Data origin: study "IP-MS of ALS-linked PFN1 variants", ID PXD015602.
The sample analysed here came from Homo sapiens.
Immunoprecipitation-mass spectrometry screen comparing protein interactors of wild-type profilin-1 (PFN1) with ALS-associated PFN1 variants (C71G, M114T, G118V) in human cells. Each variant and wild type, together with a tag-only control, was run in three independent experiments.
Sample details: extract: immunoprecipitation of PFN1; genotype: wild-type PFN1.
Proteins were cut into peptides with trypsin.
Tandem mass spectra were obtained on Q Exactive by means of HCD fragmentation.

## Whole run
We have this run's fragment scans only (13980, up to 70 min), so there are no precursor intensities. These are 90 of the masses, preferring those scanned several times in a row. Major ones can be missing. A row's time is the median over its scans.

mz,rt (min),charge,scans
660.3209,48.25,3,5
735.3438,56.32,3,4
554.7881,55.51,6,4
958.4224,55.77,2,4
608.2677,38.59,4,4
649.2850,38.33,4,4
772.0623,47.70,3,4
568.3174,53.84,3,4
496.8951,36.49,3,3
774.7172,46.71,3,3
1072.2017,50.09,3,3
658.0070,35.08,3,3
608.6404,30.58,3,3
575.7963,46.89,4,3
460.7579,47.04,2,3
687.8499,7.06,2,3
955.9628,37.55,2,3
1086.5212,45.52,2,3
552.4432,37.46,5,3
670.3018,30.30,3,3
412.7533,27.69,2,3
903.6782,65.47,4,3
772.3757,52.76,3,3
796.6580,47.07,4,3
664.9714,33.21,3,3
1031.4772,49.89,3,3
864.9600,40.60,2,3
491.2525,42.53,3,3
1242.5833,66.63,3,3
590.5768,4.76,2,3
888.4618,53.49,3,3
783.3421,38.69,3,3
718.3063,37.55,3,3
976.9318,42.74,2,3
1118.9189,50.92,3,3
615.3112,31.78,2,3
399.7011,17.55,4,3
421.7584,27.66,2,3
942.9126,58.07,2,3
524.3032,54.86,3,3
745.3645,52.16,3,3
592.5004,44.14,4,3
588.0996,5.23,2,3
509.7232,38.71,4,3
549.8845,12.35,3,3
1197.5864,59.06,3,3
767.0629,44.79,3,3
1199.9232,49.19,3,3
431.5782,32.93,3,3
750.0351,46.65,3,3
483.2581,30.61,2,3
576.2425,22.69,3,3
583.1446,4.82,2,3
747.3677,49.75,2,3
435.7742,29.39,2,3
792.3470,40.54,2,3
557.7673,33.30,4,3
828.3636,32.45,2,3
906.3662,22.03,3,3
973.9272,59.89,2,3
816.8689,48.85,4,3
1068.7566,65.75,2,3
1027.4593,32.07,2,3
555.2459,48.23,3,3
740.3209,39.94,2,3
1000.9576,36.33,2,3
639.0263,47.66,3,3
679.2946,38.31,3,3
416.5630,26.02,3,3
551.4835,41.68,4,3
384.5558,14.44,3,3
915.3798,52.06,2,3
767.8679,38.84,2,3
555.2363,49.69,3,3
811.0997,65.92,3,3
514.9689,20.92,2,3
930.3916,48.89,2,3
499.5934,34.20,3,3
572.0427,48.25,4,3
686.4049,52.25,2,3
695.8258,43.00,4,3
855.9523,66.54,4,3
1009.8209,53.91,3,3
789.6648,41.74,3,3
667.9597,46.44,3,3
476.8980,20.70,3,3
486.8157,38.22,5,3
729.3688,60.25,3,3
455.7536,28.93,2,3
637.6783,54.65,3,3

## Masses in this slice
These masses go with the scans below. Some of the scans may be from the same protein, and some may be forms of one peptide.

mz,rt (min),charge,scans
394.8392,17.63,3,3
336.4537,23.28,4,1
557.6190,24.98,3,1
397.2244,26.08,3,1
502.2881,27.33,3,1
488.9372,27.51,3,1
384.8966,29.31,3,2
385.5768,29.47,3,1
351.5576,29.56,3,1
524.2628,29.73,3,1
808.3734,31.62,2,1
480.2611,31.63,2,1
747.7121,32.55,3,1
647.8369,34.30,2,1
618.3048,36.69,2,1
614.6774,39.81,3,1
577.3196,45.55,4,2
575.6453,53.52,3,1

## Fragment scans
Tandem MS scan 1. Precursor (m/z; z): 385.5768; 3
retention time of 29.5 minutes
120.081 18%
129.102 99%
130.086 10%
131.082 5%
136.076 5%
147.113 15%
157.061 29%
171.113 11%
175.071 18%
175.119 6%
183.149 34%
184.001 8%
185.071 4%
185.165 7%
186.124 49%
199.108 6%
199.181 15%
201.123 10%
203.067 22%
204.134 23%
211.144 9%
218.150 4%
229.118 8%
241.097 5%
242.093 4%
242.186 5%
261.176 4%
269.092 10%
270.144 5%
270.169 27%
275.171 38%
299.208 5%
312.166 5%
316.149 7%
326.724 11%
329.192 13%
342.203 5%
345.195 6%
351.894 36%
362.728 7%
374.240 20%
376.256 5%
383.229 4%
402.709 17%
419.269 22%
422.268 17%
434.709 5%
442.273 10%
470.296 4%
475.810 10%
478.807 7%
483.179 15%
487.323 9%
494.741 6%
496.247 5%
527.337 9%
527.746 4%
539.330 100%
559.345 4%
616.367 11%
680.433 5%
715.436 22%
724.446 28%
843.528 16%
Possible peptides:
#1 TPIKVELVAGK (99%)
Peak annotations: 129.102: y1-H2O | 130.086: y1-NH3 | 147.113: y1 | 171.113: a2 | 186.124: y2-H2O | 199.108: b2 | 204.134: y2 | 261.176: b5-H2O 2+ | 275.171: y3 | 342.203: int(VEL) | 351.894: y10 3+ | 374.240: y4 | 422.268: y8 2+ | 470.296: y5-NH3 | 478.807: y9 2+ | 487.323: y5 | 527.337: y10 2+ | 616.367: y6 | 680.433: int(PIKVEL) | 715.436: y7 | 843.528: y8
Probable co-eluting peptide: SDLLGKPLGPR [z=3] - 175.119: y1 | 203.067: b2 | 316.149: b3 | 329.192: y3 | 539.330: y5 | 724.446: y7

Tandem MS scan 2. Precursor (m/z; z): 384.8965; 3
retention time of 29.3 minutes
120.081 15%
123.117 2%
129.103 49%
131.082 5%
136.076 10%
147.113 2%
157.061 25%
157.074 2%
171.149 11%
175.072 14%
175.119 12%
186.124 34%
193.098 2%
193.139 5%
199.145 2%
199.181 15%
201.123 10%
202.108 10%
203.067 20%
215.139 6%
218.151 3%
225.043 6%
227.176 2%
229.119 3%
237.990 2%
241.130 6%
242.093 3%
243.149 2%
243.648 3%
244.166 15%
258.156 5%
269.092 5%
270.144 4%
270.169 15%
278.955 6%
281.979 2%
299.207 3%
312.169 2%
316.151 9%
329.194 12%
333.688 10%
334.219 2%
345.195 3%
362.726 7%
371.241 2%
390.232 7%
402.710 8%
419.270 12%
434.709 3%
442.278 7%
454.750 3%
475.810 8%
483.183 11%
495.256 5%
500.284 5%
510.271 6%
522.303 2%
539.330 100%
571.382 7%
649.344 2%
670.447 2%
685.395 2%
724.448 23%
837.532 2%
Possible peptides:
#1 SDLLGKPLGPR (99%)
Peak annotations: 175.072: a2 | 175.119: y1 | 186.124: int(GK) | 199.181: int(LL-CO) | 201.123: int(DL-CO) | 203.067: b2 | 227.176: int(LL) | 229.119: int(DL) | 270.169: y5 2+ | 299.207: int(LGK) | 312.169: y3-NH3 | 316.151: b3 | 329.194: y3 | 334.219: y6 2+ | 362.726: y7 2+ | 419.270: y8 2+ | 442.278: y4 | 475.810: y9 2+ | 522.303: y5-NH3 | 539.330: y5 | 724.448: y7 | 837.532: y8

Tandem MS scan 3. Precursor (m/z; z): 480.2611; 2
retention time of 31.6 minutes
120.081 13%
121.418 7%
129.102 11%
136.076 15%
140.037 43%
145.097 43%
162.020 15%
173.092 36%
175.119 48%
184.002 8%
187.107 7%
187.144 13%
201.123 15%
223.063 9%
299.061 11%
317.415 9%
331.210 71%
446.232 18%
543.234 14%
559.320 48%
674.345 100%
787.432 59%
Possible peptides:
#1 ATLDIDGVR (99%)
Peak annotations: 145.097: a2 | 173.092: b2 | 175.119: y1 | 331.210: y3 | 446.232: y4 | 559.320: y5 | 674.345: y6 | 787.432: y7

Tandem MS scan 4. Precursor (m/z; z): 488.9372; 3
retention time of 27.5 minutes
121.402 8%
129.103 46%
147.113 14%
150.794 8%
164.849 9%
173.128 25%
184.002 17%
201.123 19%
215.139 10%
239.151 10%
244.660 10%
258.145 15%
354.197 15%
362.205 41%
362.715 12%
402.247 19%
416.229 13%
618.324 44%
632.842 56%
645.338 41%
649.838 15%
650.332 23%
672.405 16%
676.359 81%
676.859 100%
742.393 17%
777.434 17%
Possible peptides:
#1 LSTARPPPPWSQK (99%)
Peak annotations: 129.103: y1-H2O | 147.113: y1 | 173.128: a2 | 201.123: b2 | 258.145: y2-NH3 | 362.205: y3 | 416.229: int(STAR) | 632.842: y11 2+ | 645.338: y5 | 676.359: y12 2+ | 676.859: y12 2+ 13C | 742.393: y6

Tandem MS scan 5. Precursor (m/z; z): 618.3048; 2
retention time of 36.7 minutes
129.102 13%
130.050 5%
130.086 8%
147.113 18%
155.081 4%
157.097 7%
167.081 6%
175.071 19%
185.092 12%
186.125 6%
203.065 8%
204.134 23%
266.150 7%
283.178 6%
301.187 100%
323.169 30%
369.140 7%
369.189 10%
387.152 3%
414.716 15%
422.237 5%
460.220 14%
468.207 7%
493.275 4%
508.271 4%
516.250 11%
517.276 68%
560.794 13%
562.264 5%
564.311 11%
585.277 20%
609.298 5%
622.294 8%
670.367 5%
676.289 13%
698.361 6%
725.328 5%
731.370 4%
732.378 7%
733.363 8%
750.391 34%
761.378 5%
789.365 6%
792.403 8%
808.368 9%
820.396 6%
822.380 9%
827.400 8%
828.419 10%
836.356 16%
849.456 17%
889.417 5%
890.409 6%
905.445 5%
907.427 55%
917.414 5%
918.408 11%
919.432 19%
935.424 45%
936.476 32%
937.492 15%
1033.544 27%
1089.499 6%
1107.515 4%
Possible peptides: no confident match

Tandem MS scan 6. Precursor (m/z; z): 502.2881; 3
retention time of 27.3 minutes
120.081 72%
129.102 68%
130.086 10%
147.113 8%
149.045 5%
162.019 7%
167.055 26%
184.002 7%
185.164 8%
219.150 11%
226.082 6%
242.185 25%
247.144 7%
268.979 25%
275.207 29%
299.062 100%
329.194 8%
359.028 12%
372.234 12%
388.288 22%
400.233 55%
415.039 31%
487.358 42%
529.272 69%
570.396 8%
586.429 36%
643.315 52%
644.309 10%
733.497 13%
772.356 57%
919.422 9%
Possible peptides:
#1 RTAAENEFVVLKK (99%)
Peak annotations: 120.081: F immonium | 129.102: y1-H2O | 130.086: y1-NH3 | 147.113: y1 | 219.150: int(FV-CO) | 242.185: int(LK) | 247.144: int(FV) | 275.207: y2 | 329.194: b3 | 372.234: a4 | 388.288: y3 | 400.233: b4 | 487.358: y4 | 529.272: b5 | 586.429: y5 | 643.315: b6 | 733.497: y6 | 772.356: b7 | 919.422: b8

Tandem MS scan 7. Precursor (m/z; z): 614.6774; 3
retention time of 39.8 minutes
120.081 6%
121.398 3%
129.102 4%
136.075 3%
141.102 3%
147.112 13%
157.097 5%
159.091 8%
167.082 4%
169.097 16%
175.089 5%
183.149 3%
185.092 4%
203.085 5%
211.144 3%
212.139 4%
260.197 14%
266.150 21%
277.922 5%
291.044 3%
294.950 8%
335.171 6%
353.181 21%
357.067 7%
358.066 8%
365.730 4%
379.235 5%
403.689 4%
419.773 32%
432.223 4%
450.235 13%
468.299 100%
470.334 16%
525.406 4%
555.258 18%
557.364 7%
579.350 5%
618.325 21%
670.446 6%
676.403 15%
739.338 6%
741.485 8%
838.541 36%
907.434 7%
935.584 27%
Possible peptides:
#1 MASPPAPSPAPPAISPIIK (99%)
Peak annotations: 129.102: y1-H2O | 141.102: int(PA-CO) | 147.112: y1 | 157.097: int(SP-CO) | 167.082: int(SP-H2O) | 169.097: int(PA) | 175.089: a2 | 183.149: int(PI-CO) | 185.092: int(SP) | 203.085: b2 | 211.144: int(PI) | 260.197: y2 | 266.150: int(PPA) | 353.181: int(ASPP) | 379.235: int(PPAI) | 419.773: y8 2+ | 450.235: int(PPAPS) | 468.299: y9 2+ | 470.334: y4 | 555.258: b6 | 557.364: y5 | 579.350: int(PAISPI) | 670.446: y6 | 739.338: b8 | 741.485: y7 | 838.541: y8 | 907.434: b10 | 935.584: y9

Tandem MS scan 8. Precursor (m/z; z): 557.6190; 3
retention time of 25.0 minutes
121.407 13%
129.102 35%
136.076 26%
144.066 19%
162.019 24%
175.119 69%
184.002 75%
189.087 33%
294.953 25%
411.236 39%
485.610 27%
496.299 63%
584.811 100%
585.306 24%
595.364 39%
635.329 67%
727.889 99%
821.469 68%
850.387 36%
Possible peptides:
#1 DTGKTPVEPEVAIHR with a sodium ion in place of a proton (+21.982 Da); the site is not settled (90%)
Peak annotations: 175.119: y1 | 189.087: a2 | 411.236: y7 2+ | 496.299: y4 | 584.811: y10 2+ | 595.364: y5 | 635.329: y11 2+ | 727.889: y13 2+ | 821.469: y7 | 850.387: b8

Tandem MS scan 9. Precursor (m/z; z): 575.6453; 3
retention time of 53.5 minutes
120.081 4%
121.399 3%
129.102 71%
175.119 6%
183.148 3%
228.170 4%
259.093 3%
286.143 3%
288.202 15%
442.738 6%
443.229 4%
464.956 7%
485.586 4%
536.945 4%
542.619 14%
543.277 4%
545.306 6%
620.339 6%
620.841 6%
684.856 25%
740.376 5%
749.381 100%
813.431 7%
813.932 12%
Possible peptides:
#1 VKEEIIEAFVQELR and a sodium ion in place of a proton (+21.982 Da), position not fixed by the fragments (90%)
Peak annotations: 120.081: F immonium | 175.119: y1 | 228.170: b2 | 259.093: int(EE) | 288.202: y2 | 442.738: y7 2+ | 542.619: y13 3+ | 620.339: y10 2+ | 620.841: y10 2+ 13C | 684.856: y11 2+ | 740.376: y12-H2O 2+ | 749.381: y12 2+ | 813.431: y6

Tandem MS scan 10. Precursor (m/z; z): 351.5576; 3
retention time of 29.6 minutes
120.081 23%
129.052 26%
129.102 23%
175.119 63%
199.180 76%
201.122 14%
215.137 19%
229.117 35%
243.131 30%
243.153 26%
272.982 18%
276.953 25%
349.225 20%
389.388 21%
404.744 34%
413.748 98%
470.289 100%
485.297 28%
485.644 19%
Possible peptides:
#1 ILEVLPGRR (99%)
Peak annotations: 175.119: y1 | 199.180: a2 | 201.122: int(EV-CO) | 229.117: int(EV) | 243.153: y4 2+ | 349.225: y6 2+ | 404.744: y7-H2O 2+ | 413.748: y7 2+ | 470.289: y8 2+ | 485.297: y4

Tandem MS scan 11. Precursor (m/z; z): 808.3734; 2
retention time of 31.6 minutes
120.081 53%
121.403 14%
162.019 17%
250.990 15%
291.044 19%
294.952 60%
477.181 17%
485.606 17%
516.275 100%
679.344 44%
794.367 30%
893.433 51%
Possible peptides:
#1 AGFSGGM[Oxidation]VVDYPNSAK (90%)
Peak annotations: 120.081: F immonium | 516.275: y5 | 679.344: y6 | 794.367: y7 | 893.433: y8

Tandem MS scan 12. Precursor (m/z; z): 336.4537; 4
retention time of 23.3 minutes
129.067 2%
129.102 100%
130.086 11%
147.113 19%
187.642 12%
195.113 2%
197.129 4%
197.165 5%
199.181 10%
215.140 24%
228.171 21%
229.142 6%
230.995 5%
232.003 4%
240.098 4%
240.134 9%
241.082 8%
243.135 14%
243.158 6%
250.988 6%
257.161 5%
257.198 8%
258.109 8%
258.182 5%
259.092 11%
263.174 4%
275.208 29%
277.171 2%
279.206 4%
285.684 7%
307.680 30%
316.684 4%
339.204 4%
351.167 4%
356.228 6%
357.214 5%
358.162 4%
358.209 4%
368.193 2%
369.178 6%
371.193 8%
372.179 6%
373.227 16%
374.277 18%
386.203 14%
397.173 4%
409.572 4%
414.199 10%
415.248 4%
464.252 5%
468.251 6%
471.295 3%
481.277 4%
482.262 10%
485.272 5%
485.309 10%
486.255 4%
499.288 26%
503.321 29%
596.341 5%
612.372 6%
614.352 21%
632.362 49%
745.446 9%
Possible peptides:
#1 VKQELLEEVKK (99%)
Peak annotations: 129.102: y1-H2O | 130.086: y1-NH3 | 147.113: y1 | 187.642: y3 2+ | 215.140: int(EL-CO) | 228.171: b2 | 240.098: int(QE-H2O) | 241.082: int(EE-H2O) | 243.135: int(EL) | 243.158: y4-H2O 2+ | 257.161: int(KQ) | 257.198: y2-H2O | 258.109: int(QE) | 258.182: y2-NH3 | 259.092: int(EE) | 275.208: y2 | 307.680: y5-H2O 2+ | 316.684: y5 2+ | 339.204: b3-NH3 | 356.228: b3 | 357.214: int(EVK) | 358.162: int(EEV) | 368.193: int(KQE-H2O) | 371.193: int(QEL) | 372.179: int(LEE) | 373.227: y6 2+ | 374.277: y3 | 386.203: int(KQE) | 415.248: y10 3+ | 485.272: b4 | 485.309: y4-H2O | 486.255: int(EEVK) | 499.288: int(KQEL) | 503.321: y4 | 614.352: y5-H2O | 632.362: y5 | 745.446: y6

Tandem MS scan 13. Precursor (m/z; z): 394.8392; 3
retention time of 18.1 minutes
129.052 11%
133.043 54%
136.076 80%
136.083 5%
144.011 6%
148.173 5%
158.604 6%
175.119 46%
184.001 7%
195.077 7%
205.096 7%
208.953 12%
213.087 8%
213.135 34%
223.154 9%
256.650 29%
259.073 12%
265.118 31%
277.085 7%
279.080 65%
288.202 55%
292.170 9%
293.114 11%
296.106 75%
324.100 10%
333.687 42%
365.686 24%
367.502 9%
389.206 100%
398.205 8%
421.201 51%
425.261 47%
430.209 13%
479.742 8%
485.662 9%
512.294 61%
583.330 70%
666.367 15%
Possible peptides:
#1 C[Carbamidomethyl]YEM[Oxidation]ASHLR (99%)
Peak annotations: 133.043: a1 | 136.076: Y immonium | 175.119: y1 | 213.135: y3 2+ | 256.650: y4 2+ | 259.073: int(EM[Oxidation]-H2O) | 265.118: int(YE-CO) | 277.085: int(EM[Oxidation]) | 288.202: y2 | 292.170: y5 2+ | 293.114: int(YE) | 296.106: a2 | 324.100: b2 | 333.687: y6-CH4SO 2+ | 365.686: y6 2+ | 421.201: y7-H2O 2+ | 425.261: y3 | 430.209: y7 2+ | 512.294: y4 | 583.330: y5 | 666.367: y6-CH4SO

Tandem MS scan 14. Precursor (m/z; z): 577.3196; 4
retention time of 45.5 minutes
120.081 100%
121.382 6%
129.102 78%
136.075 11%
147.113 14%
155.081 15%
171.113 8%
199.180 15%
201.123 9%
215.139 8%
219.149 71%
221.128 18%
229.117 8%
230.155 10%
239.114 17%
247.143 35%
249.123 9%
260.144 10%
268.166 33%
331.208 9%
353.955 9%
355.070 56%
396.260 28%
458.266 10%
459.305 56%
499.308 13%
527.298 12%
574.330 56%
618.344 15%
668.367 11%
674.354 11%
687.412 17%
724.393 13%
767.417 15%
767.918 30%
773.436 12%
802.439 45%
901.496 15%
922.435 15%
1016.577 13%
Possible peptides:
#1 VFMKPGLPTTFATLDIDGVRK (99%)
Peak annotations: 120.081: F immonium | 129.102: y1-H2O | 147.113: y1 | 155.081: int(PG) | 171.113: int(GL) | 201.123: int(LD-CO) | 215.139: int(TL) | 219.149: a2 | 221.128: int(TF-CO) | 229.117: int(LD) | 230.155: y4 2+ | 247.143: b2 | 249.123: int(TF) | 260.144: int(MK) | 268.166: int(PGL) | 396.260: int(KPGL) | 458.266: y8 2+ | 459.305: y4 | 574.330: y5 | 668.367: y12 2+ | 687.412: y6 | 767.417: y14 2+ | 773.436: b7 | 802.439: y7 | 1016.577: y9

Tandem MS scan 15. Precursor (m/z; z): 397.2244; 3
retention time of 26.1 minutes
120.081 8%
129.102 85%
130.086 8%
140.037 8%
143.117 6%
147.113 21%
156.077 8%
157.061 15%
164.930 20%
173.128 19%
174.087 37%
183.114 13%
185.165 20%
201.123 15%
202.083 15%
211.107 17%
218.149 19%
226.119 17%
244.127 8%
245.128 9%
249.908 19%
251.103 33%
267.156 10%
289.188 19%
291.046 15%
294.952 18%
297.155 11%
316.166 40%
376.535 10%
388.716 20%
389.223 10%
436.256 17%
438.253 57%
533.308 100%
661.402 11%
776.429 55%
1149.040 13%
Possible peptides:
#1 NSLVDKPFAAK (99%)
Peak annotations: 120.081: F immonium | 129.102: y1-H2O | 130.086: y1-NH3 | 147.113: y1 | 174.087: a2 | 201.123: y2-NH3 | 202.083: b2 | 218.149: y2 | 244.127: int(DK) | 245.128: int(PF) | 267.156: y5 2+ | 289.188: y3 | 297.155: b3-H2O | 316.166: int(PFA) | 388.716: y7 2+ | 436.256: y4 | 438.253: y8 2+ | 533.308: y5 | 661.402: y6 | 776.429: y7

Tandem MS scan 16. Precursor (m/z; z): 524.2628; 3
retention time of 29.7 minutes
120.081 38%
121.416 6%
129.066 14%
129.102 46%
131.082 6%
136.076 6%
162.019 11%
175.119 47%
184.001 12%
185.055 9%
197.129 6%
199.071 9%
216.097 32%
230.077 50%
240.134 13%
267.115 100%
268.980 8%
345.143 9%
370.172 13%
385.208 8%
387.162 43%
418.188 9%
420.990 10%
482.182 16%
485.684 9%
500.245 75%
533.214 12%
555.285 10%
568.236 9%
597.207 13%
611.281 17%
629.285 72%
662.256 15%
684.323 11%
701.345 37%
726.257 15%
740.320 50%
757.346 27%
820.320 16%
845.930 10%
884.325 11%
Possible peptides:
#1 TNEKVELQELN[Ammonia-loss]DR (75%)
#2 anything else (25%)
Peak annotations: 175.119: y1 | 199.071: b2-NH3 | 216.097: b2 | 345.143: b3 | 370.172: y6-H2O 2+ | 387.162: y3 | 500.245: y4 | 611.281: y5-H2O | 629.285: y5 | 684.323: b6-NH3 | 701.345: b6 | 740.320: y6-NH3 | 757.346: y6

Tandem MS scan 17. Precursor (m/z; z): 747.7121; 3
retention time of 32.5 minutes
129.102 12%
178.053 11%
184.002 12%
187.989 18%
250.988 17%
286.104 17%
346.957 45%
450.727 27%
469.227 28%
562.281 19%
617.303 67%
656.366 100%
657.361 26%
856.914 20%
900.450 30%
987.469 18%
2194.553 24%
Possible peptides:
#1 YRPEAPGPSVSLSPM[Oxidation]PPSEVK (60%)
#2 anything else (40%)
Peak annotations: 129.102: y1-H2O | 450.727: y8 2+ | 469.227: b9-H2O 2+ | 562.281: b11-H2O 2+ | 617.303: b5 | 656.366: y6 | 900.450: y8 | 987.469: y9

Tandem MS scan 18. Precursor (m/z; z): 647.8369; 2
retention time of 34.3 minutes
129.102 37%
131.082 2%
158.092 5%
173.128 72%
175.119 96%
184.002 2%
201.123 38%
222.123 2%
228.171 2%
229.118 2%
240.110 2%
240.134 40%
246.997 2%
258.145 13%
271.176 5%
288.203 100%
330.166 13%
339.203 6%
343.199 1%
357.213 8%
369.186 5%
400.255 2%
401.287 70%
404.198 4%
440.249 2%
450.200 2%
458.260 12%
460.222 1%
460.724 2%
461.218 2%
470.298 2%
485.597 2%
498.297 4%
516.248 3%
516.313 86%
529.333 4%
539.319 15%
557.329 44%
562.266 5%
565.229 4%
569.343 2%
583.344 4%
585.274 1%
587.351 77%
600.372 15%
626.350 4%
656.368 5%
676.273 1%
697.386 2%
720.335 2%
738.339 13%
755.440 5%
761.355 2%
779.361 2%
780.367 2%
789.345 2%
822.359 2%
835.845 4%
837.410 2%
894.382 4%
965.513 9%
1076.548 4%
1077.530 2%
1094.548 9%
Possible peptides:
#1 SLEKVC[Trioxidation]ADLIR (90%)
Peak annotations: 158.092: y1-NH3 | 173.128: a2 | 175.119: y1 | 201.123: b2 | 228.171: int(KV) | 229.118: int(DL) | 240.134: int(EK-H2O) | 258.145: int(EK) | 271.176: y2-NH3 | 288.203: y2 | 330.166: b3 | 339.203: int(EKV-H2O) | 357.213: int(EKV) | 401.287: y3 | 440.249: b4-H2O | 450.200: int(KVC[Trioxidation]A) | 458.260: b4 | 470.298: int(LEKV) | 516.313: y4 | 529.333: a5 | 539.319: b5-H2O | 557.329: b5 | 569.343: y5-H2O | 587.351: y5 | 720.335: y6-H2O | 738.339: y6 | 761.355: b7-H2O | 779.361: b7 | 780.367: b7 13C | 837.410: y7 | 894.382: b8 | 965.513: y8 | 1076.548: y9-H2O | 1077.530: y9-NH3 | 1094.548: y9

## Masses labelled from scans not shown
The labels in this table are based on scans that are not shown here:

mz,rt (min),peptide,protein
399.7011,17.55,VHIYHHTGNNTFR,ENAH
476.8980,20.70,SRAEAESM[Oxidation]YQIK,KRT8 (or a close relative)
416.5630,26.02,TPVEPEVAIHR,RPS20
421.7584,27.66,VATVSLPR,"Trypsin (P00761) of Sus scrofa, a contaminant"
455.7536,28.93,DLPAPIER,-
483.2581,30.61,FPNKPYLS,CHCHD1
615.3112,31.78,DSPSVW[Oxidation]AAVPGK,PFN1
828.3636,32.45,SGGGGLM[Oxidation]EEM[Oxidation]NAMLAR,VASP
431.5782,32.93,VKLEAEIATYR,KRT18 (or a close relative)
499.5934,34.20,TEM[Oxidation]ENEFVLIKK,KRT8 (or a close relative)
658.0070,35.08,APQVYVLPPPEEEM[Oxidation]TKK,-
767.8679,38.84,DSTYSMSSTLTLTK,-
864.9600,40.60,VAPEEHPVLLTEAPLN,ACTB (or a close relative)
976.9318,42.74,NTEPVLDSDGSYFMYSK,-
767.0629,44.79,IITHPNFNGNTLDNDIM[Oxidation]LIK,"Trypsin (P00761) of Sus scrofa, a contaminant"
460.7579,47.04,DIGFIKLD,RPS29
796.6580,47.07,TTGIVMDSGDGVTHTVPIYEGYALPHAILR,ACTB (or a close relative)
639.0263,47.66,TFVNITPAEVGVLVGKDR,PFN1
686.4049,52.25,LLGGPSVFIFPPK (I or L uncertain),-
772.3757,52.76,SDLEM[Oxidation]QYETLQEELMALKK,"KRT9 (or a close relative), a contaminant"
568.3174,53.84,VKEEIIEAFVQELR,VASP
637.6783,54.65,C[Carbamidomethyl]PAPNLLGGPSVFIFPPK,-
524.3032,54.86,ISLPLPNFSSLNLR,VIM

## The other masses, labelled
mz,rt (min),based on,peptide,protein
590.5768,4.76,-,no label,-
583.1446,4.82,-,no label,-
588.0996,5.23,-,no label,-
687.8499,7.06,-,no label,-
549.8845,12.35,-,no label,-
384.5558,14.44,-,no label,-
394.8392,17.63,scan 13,C[Carbamidomethyl]YEM[Oxidation]ASHLR,PFN1
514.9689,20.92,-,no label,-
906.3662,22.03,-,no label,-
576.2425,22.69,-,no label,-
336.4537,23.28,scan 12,VKQELLEEVKK,VASP
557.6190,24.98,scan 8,DTGKTPVEPEVAIHR with a sodium ion in place of a proton (+21.982 Da) (unlocalised),RPS20
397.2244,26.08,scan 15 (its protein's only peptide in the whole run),NSLVDKPFAAK,FHL2 (rests on one peptide)
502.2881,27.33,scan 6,RTAAENEFVVLKK,KRT7 (or a close relative)
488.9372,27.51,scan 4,LSTARPPPPWSQK,SCO1
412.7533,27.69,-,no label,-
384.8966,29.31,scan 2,SDLLGKPLGPR,RAVER1
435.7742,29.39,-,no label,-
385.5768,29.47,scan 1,TPIKVELVAGK,CISD3
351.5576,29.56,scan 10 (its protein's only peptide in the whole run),ILEVLPGRR,MRM2 (rests on one peptide)
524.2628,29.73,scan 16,TNEKVELQELN[Ammonia-loss]DR (uncertain),"VIM (or a close relative), if the peptide is right"
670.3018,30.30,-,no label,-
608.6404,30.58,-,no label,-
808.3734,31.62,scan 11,AGFSGGM[Oxidation]VVDYPNSAK,BUD23
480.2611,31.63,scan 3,ATLDIDGVR,GPHN
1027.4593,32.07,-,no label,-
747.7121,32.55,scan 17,YRPEAPGPSVSLSPM[Oxidation]PPSEVK (uncertain),"SCNM1, if the peptide is right"
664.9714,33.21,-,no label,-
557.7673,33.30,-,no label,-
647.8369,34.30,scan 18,SLEKVC[Trioxidation]ADLIR,RPS20
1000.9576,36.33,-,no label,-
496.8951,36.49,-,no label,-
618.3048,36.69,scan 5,no label,-
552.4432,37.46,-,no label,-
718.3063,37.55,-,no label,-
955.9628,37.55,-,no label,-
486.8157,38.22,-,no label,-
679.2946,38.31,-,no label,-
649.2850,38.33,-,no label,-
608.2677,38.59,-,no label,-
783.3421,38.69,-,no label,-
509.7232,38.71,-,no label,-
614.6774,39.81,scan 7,MASPPAPSPAPPAISPIIK,CDC42EP1
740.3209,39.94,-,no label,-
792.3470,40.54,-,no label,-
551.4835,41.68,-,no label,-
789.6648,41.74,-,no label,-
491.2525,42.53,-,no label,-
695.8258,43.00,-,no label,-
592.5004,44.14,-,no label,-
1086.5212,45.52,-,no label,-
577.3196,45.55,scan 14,VFMKPGLPTTFATLDIDGVRK,GPHN
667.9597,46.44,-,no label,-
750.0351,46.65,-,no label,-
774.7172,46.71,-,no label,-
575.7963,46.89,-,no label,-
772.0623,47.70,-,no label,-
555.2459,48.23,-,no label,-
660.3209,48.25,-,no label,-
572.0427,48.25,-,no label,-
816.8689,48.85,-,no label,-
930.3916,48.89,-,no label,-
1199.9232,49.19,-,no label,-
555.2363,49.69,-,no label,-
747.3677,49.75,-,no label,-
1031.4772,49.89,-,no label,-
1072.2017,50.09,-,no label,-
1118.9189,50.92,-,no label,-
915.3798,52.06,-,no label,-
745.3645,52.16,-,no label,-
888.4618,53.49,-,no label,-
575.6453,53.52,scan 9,"VKEEIIEAFVQELR, carrying a sodium ion in place of a proton (+21.982 Da) at an undetermined site",VASP
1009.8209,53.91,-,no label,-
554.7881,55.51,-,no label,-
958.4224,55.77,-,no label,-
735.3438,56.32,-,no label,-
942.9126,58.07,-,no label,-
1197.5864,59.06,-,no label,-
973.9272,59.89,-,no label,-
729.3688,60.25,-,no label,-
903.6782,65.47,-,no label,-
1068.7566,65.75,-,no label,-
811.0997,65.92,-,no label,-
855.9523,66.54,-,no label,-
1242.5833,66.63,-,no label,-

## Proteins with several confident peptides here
- Scans 3 and 14: 2 peptides of Gephyrin (GPHN, Q9NQX3). These scans cover residues 599-619 of its 736 residues.
- Scans 8 and 18: 2 peptides of Small ribosomal subunit protein uS10 (RPS20, P60866). These scans cover residues 5-19 and 31-41 of its 119 residues.
- Scans 9 and 12: 2 peptides of Vasodilator-stimulated phosphoprotein (VASP, P50552). These scans cover residues 347-357 and 362-375 of its 380 residues.